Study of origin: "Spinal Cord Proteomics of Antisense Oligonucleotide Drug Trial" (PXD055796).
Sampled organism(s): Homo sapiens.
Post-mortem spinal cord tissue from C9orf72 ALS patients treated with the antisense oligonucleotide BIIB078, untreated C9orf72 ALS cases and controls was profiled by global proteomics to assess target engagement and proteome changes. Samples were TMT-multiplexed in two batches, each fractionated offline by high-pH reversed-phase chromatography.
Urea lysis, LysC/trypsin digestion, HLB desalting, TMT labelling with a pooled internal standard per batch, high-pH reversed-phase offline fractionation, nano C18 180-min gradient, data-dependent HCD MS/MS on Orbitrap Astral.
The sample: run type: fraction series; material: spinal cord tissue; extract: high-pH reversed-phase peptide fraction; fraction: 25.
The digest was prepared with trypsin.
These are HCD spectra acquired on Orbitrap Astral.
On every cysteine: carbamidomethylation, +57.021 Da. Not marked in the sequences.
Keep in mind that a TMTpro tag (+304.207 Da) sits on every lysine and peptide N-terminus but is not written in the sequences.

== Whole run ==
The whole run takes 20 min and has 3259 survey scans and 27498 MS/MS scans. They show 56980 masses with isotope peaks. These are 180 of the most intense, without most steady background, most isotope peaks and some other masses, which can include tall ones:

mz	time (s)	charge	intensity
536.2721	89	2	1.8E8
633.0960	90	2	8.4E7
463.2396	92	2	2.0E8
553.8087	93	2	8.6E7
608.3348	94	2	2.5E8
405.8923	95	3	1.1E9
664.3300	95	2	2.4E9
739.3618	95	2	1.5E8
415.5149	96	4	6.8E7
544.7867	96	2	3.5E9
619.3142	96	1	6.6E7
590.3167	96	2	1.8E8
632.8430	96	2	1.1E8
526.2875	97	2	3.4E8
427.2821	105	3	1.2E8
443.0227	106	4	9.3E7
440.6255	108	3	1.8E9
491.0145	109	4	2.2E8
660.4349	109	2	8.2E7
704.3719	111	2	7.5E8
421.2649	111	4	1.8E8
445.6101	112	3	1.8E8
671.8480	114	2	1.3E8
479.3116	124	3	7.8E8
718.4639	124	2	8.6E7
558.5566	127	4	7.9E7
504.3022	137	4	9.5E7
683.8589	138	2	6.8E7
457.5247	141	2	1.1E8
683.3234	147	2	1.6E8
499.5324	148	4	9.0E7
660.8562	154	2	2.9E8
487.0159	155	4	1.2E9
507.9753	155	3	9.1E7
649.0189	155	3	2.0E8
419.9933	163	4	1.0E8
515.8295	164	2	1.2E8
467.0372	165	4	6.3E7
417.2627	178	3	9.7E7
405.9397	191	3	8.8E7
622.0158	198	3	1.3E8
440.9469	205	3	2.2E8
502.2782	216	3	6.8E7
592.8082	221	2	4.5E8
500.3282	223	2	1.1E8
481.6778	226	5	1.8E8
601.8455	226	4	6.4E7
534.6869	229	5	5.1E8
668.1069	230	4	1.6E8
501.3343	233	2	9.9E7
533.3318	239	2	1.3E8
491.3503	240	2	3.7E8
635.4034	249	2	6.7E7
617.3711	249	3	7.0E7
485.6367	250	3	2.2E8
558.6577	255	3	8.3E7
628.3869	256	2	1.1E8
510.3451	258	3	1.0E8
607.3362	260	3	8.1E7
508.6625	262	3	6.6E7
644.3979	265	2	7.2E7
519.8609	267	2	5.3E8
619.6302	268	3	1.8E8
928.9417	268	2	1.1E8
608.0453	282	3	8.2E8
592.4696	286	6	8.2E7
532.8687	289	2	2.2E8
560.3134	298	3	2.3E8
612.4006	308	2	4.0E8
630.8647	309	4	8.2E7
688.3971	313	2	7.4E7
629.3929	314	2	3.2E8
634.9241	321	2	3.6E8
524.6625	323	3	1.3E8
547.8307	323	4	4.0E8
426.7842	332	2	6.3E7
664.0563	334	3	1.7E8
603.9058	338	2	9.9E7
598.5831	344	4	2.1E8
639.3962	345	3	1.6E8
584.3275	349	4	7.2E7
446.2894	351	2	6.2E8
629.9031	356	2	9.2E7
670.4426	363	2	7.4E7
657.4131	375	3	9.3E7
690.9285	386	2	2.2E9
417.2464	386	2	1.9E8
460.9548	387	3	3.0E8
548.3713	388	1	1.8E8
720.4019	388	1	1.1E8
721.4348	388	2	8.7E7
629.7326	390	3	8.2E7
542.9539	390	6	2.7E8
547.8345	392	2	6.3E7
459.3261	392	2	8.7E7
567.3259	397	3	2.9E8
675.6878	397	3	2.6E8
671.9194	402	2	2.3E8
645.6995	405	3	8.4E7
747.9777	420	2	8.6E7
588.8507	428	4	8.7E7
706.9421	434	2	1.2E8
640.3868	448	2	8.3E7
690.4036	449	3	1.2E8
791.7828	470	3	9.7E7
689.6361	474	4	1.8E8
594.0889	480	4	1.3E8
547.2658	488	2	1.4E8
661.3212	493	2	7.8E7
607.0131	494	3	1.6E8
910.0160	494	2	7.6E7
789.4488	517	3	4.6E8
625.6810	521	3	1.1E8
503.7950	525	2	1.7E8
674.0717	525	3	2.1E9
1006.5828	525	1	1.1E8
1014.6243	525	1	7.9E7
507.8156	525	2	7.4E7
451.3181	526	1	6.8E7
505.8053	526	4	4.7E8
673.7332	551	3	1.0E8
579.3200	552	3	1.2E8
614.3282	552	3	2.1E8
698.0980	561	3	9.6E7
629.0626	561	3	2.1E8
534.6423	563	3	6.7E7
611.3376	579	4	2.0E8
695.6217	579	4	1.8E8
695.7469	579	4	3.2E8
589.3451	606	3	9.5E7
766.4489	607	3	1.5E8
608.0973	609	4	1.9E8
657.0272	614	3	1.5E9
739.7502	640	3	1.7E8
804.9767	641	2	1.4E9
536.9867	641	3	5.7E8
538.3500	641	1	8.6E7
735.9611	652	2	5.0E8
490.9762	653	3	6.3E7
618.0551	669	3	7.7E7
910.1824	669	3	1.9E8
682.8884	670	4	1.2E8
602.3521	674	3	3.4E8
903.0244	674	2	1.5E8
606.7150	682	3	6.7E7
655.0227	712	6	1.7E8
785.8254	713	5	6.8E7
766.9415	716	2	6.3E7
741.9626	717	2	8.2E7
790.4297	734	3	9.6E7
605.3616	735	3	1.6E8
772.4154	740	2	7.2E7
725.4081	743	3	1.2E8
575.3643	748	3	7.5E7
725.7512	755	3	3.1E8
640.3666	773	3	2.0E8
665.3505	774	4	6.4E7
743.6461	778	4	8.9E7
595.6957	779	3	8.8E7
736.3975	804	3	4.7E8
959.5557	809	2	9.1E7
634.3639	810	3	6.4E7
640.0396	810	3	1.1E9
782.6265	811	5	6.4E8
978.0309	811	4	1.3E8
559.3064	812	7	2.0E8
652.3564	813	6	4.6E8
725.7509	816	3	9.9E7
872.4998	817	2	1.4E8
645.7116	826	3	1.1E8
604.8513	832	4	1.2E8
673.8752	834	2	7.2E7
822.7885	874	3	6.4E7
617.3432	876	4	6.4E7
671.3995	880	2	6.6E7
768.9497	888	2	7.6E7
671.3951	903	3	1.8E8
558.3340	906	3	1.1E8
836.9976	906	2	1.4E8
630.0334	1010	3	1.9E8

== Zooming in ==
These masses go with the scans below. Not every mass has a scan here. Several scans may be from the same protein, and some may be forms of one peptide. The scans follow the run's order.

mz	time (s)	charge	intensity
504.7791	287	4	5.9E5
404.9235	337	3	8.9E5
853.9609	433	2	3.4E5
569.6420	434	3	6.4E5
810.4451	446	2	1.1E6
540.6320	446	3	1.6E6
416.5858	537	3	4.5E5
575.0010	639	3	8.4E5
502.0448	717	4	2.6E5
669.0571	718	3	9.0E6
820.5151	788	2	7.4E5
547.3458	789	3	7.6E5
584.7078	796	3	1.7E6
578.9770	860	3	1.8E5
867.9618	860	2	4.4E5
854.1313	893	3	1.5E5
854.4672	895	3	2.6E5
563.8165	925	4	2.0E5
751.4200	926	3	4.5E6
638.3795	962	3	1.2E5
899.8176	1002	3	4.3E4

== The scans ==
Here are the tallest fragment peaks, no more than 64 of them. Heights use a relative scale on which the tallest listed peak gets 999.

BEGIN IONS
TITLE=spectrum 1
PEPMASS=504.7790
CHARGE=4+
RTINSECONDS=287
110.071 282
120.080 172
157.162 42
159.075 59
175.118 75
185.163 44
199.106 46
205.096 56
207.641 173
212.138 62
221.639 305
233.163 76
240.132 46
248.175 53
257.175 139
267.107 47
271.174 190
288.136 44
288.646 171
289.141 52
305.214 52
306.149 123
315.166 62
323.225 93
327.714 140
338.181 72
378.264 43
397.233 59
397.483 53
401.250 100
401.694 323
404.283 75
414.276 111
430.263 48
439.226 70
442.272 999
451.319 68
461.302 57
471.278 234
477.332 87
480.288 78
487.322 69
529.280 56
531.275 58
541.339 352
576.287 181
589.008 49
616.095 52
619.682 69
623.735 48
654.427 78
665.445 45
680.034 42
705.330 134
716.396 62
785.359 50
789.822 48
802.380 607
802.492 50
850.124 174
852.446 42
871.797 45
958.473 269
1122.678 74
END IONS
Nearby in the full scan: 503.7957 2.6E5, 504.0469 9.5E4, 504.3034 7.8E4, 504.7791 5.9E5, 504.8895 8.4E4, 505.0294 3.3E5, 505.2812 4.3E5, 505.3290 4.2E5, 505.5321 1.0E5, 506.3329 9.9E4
Call: HVLFGTVGVPEHTYR
Estimated confidence: 0.99
Fragment ions: 175.118 -> y1, 338.181 -> y2, 439.226 -> y3, 576.287 -> y4, 288.646 -> y4 2+, 705.330 -> y5, 802.380 -> y6, 401.694 -> y6 2+, 958.473 -> y8, 529.280 -> y9 2+, 442.272 -> b1, 221.639 -> b1 2+, 541.339 -> b2, 271.174 -> b2 2+, 654.427 -> b3, 327.714 -> b3 2+, 401.250 -> b4 2+, 480.288 -> b6 2+, 785.359 -> y6-NH3, 471.278 -> b6-H2O 2+, 414.276 -> a1, 159.075 -> internal-GT, 205.096 -> internal-FG, 267.107 -> internal-EH, 315.166 -> internal-GTVG, 110.071 -> imm(H), 120.080 -> imm(F), 305.214 -> whole tag

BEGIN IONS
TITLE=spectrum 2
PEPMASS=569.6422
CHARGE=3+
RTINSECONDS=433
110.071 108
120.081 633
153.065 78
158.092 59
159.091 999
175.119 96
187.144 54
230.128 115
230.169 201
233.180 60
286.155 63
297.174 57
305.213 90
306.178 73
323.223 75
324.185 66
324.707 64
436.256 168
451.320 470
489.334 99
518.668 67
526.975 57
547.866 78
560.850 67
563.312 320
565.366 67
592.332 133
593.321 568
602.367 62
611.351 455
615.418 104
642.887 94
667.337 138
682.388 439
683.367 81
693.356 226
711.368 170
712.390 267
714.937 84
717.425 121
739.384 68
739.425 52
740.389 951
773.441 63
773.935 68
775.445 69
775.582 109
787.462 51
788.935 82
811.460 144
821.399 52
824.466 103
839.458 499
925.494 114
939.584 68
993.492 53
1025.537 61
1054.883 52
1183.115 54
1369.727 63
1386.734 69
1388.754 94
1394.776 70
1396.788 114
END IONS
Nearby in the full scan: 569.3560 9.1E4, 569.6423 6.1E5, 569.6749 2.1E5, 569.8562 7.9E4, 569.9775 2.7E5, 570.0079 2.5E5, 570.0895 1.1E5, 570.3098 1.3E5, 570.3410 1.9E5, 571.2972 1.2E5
Call: SSGGFVWACK
Estimated confidence: 0.99
Fragment ions: 451.320 -> y1, 611.351 -> y2, 306.178 -> y2 2+, 682.388 -> y3, 593.321 -> b4, 740.389 -> b5, 839.458 -> b6, 1025.537 -> b7, 712.390 -> a5, 811.460 -> a6, 286.155 -> internal-VW, 120.081 -> imm(F), 159.091 -> imm(W), 305.213 -> whole tag

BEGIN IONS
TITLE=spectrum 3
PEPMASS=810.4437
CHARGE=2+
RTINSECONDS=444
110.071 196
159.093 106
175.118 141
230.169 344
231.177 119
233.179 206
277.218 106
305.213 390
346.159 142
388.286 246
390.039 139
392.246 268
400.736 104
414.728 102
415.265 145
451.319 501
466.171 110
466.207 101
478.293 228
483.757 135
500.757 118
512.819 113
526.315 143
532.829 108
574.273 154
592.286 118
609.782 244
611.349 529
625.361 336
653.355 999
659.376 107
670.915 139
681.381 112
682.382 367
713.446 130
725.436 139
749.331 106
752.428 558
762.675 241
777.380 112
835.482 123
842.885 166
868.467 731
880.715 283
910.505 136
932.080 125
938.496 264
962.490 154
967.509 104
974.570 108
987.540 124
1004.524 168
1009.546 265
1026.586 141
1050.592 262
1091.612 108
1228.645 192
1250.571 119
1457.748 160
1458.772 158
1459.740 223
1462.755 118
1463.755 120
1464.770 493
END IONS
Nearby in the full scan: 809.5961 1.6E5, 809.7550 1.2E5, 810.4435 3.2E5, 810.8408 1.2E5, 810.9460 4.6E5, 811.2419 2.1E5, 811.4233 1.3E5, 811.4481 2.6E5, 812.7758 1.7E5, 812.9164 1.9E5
Compared with scan 2, the neutral mass is about 87.03 Da lighter. Shared peaks include that scan's y1, y2 and y3. Moved by the same mass: scan 2's b5 to 653.355 (b4 here), b6 to 752.428 (b5 here), b7 to 938.496 (b6 here).
Call: SGGFVWACK
Estimated confidence: 0.99
Fragment ions: 451.319 -> y1, 611.349 -> y2, 682.382 -> y3, 868.467 -> y4, 1228.645 -> y8, 392.246 -> b1, 653.355 -> b4, 752.428 -> b5, 938.496 -> b6, 1009.546 -> b7, 478.293 -> a3, 625.361 -> a4, 910.505 -> a6, 159.093 -> imm(W), 305.213 -> whole tag

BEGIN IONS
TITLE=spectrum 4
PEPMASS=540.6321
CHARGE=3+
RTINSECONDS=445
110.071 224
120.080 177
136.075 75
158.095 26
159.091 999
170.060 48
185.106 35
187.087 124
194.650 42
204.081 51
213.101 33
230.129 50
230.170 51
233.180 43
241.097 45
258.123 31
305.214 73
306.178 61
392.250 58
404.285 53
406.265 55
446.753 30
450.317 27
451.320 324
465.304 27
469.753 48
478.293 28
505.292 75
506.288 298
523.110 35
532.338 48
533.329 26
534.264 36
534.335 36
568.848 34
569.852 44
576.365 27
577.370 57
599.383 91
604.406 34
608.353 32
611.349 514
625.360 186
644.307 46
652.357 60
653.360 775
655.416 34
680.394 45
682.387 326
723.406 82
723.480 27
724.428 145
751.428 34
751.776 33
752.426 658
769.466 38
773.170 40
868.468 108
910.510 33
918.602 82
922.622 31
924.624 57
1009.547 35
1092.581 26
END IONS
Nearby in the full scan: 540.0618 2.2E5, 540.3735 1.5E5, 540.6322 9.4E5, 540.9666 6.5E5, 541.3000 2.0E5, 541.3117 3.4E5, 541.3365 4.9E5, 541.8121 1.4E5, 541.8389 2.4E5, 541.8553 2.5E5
Same neutral mass as scan 3, in a different charge state and at about the same time. Shared peaks include scan 3's b1, b4, b5, b7, y1, y2, y3 and y4.
Call: SGGFVWACK
Estimated confidence: 0.99
Fragment ions: 451.320 -> y1, 611.349 -> y2, 306.178 -> y2 2+, 682.387 -> y3, 868.468 -> y4, 392.250 -> b1, 506.288 -> b3, 653.360 -> b4, 752.426 -> b5, 1009.547 -> b7, 478.293 -> a3, 625.360 -> a4, 724.428 -> a5, 230.129 -> internal-WA-CO, 258.123 -> internal-WA, 120.080 -> imm(F), 159.091 -> imm(W), 305.214 -> whole tag

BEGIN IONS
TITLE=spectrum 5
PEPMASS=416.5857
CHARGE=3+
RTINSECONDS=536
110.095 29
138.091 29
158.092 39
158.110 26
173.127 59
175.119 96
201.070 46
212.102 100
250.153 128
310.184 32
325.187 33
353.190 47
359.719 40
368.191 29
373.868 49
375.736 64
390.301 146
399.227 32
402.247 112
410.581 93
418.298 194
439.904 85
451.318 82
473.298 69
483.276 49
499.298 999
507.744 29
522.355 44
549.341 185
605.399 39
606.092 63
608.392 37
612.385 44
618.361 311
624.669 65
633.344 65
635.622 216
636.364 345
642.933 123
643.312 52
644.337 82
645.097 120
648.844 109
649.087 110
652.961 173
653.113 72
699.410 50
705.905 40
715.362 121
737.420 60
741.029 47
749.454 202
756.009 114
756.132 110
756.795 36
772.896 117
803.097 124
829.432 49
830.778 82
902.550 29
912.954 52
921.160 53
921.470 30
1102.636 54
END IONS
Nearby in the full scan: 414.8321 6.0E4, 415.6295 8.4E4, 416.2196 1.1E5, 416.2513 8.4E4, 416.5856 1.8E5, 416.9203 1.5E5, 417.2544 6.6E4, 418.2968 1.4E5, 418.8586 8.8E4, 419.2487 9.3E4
Call: IMSIPNLR
Estimated confidence: 0.99
Fragment ions: 175.119 -> y1, 402.247 -> y3, 499.298 -> y4, 250.153 -> y4 2+, 612.385 -> y5, 699.410 -> y6, 418.298 -> b1, 549.341 -> b2, 636.364 -> b3, 749.454 -> b4, 158.092 -> y1-NH3, 618.361 -> b3-H2O, 390.301 -> a1, 410.581 -> parent-H2O 3+, 212.102 -> internal-PN, 325.187 -> internal-IPN

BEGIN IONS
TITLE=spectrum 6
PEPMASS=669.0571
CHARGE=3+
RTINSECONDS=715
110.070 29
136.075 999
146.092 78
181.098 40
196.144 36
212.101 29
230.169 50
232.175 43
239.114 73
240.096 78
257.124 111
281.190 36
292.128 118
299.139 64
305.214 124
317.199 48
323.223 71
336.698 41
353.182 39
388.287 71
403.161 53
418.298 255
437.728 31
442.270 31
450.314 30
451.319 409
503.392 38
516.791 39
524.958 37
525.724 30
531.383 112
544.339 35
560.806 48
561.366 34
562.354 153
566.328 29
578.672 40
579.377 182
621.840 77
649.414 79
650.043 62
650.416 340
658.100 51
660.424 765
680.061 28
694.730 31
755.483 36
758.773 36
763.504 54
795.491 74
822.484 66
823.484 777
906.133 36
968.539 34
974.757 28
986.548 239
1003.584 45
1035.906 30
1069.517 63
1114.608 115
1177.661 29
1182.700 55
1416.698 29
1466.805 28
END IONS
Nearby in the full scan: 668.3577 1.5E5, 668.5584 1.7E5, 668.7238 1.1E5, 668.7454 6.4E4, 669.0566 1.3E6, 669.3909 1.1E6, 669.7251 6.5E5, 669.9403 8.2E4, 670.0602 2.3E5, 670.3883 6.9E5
Call: LIEYYQQLAQK
Estimated confidence: 0.99
Fragment ions: 451.319 -> y1, 579.377 -> y2, 650.416 -> y3, 763.504 -> y4, 418.298 -> b1, 531.383 -> b2, 660.424 -> b3, 823.484 -> b4, 986.548 -> b5, 1114.608 -> b6, 561.366 -> y2-H2O, 562.354 -> y2-NH3, 317.199 -> y3-NH3 2+, 968.539 -> b5-H2O, 503.392 -> a2, 795.491 -> a4, 257.124 -> internal-QQ, 292.128 -> internal-YQ, 136.075 -> imm(Y), 305.214 -> whole tag

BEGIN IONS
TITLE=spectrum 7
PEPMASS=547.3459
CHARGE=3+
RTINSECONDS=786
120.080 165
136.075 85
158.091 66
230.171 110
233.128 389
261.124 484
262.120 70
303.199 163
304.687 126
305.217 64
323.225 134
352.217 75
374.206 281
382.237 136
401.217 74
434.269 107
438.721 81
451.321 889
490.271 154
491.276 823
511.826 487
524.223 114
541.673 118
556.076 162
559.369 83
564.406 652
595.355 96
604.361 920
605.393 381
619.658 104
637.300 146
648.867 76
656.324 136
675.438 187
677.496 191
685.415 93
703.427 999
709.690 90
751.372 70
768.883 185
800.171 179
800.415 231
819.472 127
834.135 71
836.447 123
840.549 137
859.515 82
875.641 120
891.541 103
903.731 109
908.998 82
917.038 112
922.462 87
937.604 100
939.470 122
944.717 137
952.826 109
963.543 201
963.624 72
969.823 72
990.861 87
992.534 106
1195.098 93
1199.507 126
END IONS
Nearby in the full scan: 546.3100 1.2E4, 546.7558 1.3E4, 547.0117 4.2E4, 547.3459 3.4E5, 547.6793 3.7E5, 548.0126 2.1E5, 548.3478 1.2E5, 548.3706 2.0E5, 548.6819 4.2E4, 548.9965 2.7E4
Call: ADLVPYLLK
Estimated confidence: 0.99
Fragment ions: 451.321 -> y1, 564.406 -> y2, 677.496 -> y3, 840.549 -> y4, 937.604 -> y5, 491.276 -> b2, 604.361 -> b3, 703.427 -> b4, 963.543 -> b6, 685.415 -> b4-H2O, 675.438 -> a4, 541.673 -> parent-NH3 3+, 233.128 -> internal-PY-CO, 261.124 -> internal-PY, 374.206 -> internal-PYL, 136.075 -> imm(Y)

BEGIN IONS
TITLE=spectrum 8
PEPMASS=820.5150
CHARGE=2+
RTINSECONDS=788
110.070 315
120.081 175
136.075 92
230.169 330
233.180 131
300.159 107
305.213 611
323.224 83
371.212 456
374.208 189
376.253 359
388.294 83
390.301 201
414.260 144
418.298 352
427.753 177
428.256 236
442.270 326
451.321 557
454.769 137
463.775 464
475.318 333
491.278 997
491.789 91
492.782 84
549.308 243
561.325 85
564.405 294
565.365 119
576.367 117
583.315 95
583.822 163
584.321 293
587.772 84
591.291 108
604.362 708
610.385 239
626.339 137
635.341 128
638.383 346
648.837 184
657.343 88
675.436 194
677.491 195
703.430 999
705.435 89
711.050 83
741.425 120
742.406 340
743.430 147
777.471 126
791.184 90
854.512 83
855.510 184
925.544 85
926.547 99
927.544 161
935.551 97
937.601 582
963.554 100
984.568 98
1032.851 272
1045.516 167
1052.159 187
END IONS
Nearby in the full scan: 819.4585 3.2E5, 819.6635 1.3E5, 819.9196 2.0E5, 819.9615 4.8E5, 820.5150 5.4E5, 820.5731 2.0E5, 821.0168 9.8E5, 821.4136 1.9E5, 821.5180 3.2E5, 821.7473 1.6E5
Same neutral mass as scan 7, in a different charge state and at about the same time. Shared peaks include scan 7's b2, b3, b4, b6, y1, y2, y3 and y5.
Call: ADLVPYLLK
Estimated confidence: 0.99
Fragment ions: 451.321 -> y1, 564.405 -> y2, 677.491 -> y3, 937.601 -> y5, 376.253 -> b1, 491.278 -> b2, 604.362 -> b3, 703.430 -> b4, 963.554 -> b6, 576.367 -> a3, 675.436 -> a4, 935.551 -> a6, 374.208 -> internal-PYL, 136.075 -> imm(Y), 305.213 -> whole tag

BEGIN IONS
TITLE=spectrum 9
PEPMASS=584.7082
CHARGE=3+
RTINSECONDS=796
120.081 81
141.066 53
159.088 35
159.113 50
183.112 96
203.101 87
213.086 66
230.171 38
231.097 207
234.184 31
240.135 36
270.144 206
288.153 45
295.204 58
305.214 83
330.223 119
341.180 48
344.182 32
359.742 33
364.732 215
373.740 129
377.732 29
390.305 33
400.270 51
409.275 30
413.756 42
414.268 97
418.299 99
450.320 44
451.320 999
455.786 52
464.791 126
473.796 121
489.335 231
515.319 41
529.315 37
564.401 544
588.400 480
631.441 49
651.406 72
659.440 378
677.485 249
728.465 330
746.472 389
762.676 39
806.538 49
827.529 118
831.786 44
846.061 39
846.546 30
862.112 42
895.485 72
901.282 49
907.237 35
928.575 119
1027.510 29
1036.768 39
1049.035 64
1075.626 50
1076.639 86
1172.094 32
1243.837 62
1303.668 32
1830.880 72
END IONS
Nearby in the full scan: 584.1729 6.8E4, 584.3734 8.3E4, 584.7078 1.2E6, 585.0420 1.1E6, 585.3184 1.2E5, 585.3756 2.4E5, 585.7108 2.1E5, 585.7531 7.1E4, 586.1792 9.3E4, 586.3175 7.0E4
Call: LAVASVTEILK
Estimated confidence: 0.99
Fragment ions: 451.320 -> y1, 564.401 -> y2, 677.485 -> y3, 806.538 -> y4, 418.299 -> b1, 489.335 -> b2, 588.400 -> b3, 659.440 -> b4, 746.472 -> b5, 1075.626 -> b8, 1076.639 -> y7-NH3, 728.465 -> b5-H2O, 827.529 -> b6-H2O, 928.575 -> b7-H2O, 390.305 -> a1, 631.441 -> a4, 203.101 -> internal-TE-CO, 213.086 -> internal-TE-H2O, 231.097 -> internal-TE, 270.144 -> internal-SVT-H2O, 288.153 -> internal-SVT, 344.182 -> internal-TEI, 305.214 -> whole tag

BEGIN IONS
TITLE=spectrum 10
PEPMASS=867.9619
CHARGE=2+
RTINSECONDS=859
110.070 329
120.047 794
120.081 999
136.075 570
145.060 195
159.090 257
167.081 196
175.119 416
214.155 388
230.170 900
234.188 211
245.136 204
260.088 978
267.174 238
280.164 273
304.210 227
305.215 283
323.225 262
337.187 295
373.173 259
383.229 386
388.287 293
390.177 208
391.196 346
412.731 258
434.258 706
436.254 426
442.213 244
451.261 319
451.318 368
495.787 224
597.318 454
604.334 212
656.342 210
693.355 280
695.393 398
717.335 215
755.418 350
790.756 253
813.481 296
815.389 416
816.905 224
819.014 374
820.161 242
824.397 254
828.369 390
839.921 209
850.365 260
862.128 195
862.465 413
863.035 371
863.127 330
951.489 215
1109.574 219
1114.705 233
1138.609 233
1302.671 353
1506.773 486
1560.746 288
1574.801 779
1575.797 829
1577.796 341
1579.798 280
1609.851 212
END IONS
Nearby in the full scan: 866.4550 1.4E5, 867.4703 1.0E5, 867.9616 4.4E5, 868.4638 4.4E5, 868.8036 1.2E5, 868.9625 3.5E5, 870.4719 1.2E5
Call: EYPVTLMQFFR
Estimated confidence: 0.90
Fragment ions: 175.119 -> y1, 434.258 -> b1, 597.318 -> b2, 1138.609 -> b7, 824.397 -> y6-NH3, 120.081 -> imm(F), 136.075 -> imm(Y), 305.215 -> whole tag

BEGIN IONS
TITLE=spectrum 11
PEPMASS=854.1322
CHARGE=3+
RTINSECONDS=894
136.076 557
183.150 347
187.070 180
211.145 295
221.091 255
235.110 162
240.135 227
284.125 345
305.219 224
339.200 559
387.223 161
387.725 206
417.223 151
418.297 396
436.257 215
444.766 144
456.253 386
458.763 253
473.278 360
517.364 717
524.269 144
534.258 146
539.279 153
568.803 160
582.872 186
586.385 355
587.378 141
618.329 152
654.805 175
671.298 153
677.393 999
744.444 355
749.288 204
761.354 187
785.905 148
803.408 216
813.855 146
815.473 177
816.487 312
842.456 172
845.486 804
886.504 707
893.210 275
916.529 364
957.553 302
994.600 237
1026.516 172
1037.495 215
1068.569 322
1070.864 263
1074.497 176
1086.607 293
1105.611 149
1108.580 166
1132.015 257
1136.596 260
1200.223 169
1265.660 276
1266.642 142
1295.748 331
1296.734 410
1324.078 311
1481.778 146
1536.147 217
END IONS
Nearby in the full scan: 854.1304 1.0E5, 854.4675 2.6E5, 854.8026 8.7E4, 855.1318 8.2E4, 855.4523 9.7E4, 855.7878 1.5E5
Call: LVCPAAYGEPLQAAASALGAAVR
Estimated confidence: 0.99
Fragment ions: 473.278 -> y5, 744.444 -> y8, 815.473 -> y9, 886.504 -> y10, 957.553 -> y11, 1295.748 -> y14, 1481.778 -> y16, 418.297 -> b1, 517.364 -> b2, 677.393 -> b3, 845.486 -> b5, 916.529 -> b6, 1136.596 -> b8, 1265.660 -> b9, 456.253 -> y5-NH3, 1068.569 -> y12-NH3, 183.150 -> internal-PL-CO, 187.070 -> internal-GE, 211.145 -> internal-PL, 221.091 -> internal-YG, 240.135 -> internal-PAA, 284.125 -> internal-GEP, 339.200 -> internal-PLQ, 136.076 -> imm(Y)

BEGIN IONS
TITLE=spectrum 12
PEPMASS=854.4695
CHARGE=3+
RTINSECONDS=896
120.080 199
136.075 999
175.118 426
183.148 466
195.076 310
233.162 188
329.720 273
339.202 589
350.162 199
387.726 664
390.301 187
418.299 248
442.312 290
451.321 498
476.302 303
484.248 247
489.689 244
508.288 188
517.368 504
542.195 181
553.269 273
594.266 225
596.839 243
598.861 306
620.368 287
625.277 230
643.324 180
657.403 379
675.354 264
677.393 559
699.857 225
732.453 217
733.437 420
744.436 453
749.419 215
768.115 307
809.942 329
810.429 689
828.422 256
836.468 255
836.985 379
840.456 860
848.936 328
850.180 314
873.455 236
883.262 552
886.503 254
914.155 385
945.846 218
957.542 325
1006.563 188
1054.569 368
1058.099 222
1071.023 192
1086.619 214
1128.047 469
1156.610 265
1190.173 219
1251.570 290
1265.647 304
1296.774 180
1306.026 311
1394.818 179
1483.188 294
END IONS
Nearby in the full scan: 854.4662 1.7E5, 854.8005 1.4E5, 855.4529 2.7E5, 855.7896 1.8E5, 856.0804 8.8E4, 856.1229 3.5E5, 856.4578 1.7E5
Call: LVCPAAYGEPLQAAASALGAAVR isolated at M+1
Estimated confidence: 0.90
Fragment ions: 175.118 -> y1, 657.403 -> y7, 744.436 -> y8, 886.503 -> y10, 957.542 -> y11, 418.299 -> b1, 517.368 -> b2, 677.393 -> b3, 1265.647 -> b9, 390.301 -> a1, 339.202 -> internal-PLQ, 136.075 -> imm(Y)

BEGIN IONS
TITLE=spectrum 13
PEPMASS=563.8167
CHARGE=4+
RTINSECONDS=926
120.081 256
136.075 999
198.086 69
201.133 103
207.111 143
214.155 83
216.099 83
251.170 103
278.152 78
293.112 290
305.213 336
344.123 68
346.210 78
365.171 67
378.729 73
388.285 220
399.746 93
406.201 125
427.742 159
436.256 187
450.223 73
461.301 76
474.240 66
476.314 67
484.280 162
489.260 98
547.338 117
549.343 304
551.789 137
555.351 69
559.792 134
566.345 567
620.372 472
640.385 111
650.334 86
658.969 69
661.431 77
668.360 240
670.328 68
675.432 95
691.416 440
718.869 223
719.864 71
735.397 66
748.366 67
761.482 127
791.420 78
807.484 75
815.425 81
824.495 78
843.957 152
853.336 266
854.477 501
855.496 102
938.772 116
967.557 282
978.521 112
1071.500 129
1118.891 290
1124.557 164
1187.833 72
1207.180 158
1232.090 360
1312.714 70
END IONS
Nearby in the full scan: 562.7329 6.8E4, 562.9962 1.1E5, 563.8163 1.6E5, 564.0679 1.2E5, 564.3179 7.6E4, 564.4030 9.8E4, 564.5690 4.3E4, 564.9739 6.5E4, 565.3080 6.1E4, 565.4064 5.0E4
Call: MLAAYLYEVSQLKD
Estimated confidence: 0.99
Fragment ions: 566.345 -> y2, 807.484 -> y4, 436.256 -> b1, 549.343 -> b2, 620.372 -> b3, 691.416 -> b4, 854.477 -> b5, 967.557 -> b6, 661.431 -> y3-H2O, 843.957 -> y12-NH3 2+, 761.482 -> internal-SQLK, 136.075 -> imm(Y), 305.213 -> whole tag

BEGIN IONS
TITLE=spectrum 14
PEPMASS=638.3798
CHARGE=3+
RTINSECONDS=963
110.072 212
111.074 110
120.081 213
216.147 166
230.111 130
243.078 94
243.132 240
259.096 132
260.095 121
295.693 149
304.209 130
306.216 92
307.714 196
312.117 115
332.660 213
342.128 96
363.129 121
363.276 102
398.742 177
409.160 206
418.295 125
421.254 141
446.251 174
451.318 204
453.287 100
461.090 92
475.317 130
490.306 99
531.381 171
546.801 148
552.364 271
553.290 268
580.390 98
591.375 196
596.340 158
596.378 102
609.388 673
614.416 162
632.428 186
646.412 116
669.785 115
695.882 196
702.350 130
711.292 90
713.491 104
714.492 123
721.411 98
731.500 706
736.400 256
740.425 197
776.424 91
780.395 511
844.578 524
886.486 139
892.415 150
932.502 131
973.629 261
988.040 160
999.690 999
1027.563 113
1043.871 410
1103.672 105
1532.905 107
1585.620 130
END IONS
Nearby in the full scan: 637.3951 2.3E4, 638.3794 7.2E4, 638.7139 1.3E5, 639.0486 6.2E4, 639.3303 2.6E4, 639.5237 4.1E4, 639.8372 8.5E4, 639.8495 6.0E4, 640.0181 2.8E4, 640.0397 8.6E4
Call: ILTVLEEAMGTK
Estimated confidence: 0.99
Fragment ions: 451.318 -> y1, 552.364 -> y2, 609.388 -> y3, 740.425 -> y4, 418.295 -> b1, 531.381 -> b2, 632.428 -> b3, 731.500 -> b4, 844.578 -> b5, 973.629 -> b6, 591.375 -> y3-H2O, 614.416 -> b3-H2O, 713.491 -> b4-H2O

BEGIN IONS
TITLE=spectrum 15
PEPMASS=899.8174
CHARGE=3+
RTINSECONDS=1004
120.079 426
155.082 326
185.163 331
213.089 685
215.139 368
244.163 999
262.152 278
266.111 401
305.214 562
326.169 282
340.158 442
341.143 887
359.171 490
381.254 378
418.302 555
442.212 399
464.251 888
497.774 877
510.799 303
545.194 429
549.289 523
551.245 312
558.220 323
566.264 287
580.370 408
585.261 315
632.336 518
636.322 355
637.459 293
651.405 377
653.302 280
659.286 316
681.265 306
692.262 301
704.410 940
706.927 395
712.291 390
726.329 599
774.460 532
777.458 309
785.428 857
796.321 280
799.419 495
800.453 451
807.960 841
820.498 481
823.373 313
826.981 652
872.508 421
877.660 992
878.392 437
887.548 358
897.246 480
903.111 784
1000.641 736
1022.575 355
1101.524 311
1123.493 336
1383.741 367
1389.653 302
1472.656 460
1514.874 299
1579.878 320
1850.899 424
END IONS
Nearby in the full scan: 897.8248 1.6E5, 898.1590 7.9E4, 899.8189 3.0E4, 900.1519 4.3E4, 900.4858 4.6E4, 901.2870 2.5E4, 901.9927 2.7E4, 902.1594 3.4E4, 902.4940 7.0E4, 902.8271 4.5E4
Call: LDQILLNGNNITMLVPGGEGPEV
Estimated confidence: 0.55
Could also be: something unlisted (confidence 0.45)
Fragment ions: 418.302 -> b1, 774.460 -> b4, 887.548 -> b5, 1000.641 -> b6, 326.169 -> y3-H2O, 305.214 -> whole tag

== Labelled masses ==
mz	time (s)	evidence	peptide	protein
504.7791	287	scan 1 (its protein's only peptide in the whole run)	HVLFGTVGVPEHTYR	THY1 (rests on one peptide)
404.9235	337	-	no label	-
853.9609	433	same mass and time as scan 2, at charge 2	SSGGFVWACK	IDH2
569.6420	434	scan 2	SSGGFVWACK	IDH2
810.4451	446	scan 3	SGGFVWACK	IDH2
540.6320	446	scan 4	SGGFVWACK	IDH2
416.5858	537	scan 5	IMSIPNLR	DCTN4
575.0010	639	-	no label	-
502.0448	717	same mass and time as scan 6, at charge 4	LIEYYQQLAQK	DCTN4
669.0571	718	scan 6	LIEYYQQLAQK	DCTN4
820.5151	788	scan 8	ADLVPYLLK	DNAJC13
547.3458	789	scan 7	ADLVPYLLK	DNAJC13
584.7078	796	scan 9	LAVASVTEILK	DNAJC13
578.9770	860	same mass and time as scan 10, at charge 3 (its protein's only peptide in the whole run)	EYPVTLMQFFR	WDFY3 (rests on one peptide)
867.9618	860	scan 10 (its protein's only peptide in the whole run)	EYPVTLMQFFR	WDFY3 (rests on one peptide)
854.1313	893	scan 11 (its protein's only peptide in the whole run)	LVCPAAYGEPLQAAASALGAAVR	F8A1 (rests on one peptide)
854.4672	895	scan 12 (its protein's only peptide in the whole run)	LVCPAAYGEPLQAAASALGAAVR isolated at M+1	F8A1 (rests on one peptide)
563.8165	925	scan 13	MLAAYLYEVSQLKD	CNDP2
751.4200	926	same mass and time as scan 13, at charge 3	MLAAYLYEVSQLKD	CNDP2
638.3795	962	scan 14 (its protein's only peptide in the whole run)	ILTVLEEAMGTK	ETNPPL (rests on one peptide)
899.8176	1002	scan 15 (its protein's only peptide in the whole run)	LDQILLNGNNITMLVPGGEGPEV (uncertain)	LSM5, if the peptide is right (rests on one peptide)

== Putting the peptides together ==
- Scans 2, 3 and 4: 2 peptides of Isocitrate dehydrogenase [NADP], mitochondrial (IDH2, P48735). These scans cover residues 300-309 of its 452 residues.
- Scans 5 and 6: 2 peptides of Dynactin subunit 4 (DCTN4, Q9UJW0). These scans cover residues 147-157 and 311-318 of its 460 residues.
- Scans 7, 8 and 9: 2 peptides of DnaJ homolog subfamily C member 13 (DNAJC13, O75165). These scans cover residues 1621-1631 and 2131-2139 of its 2243 residues.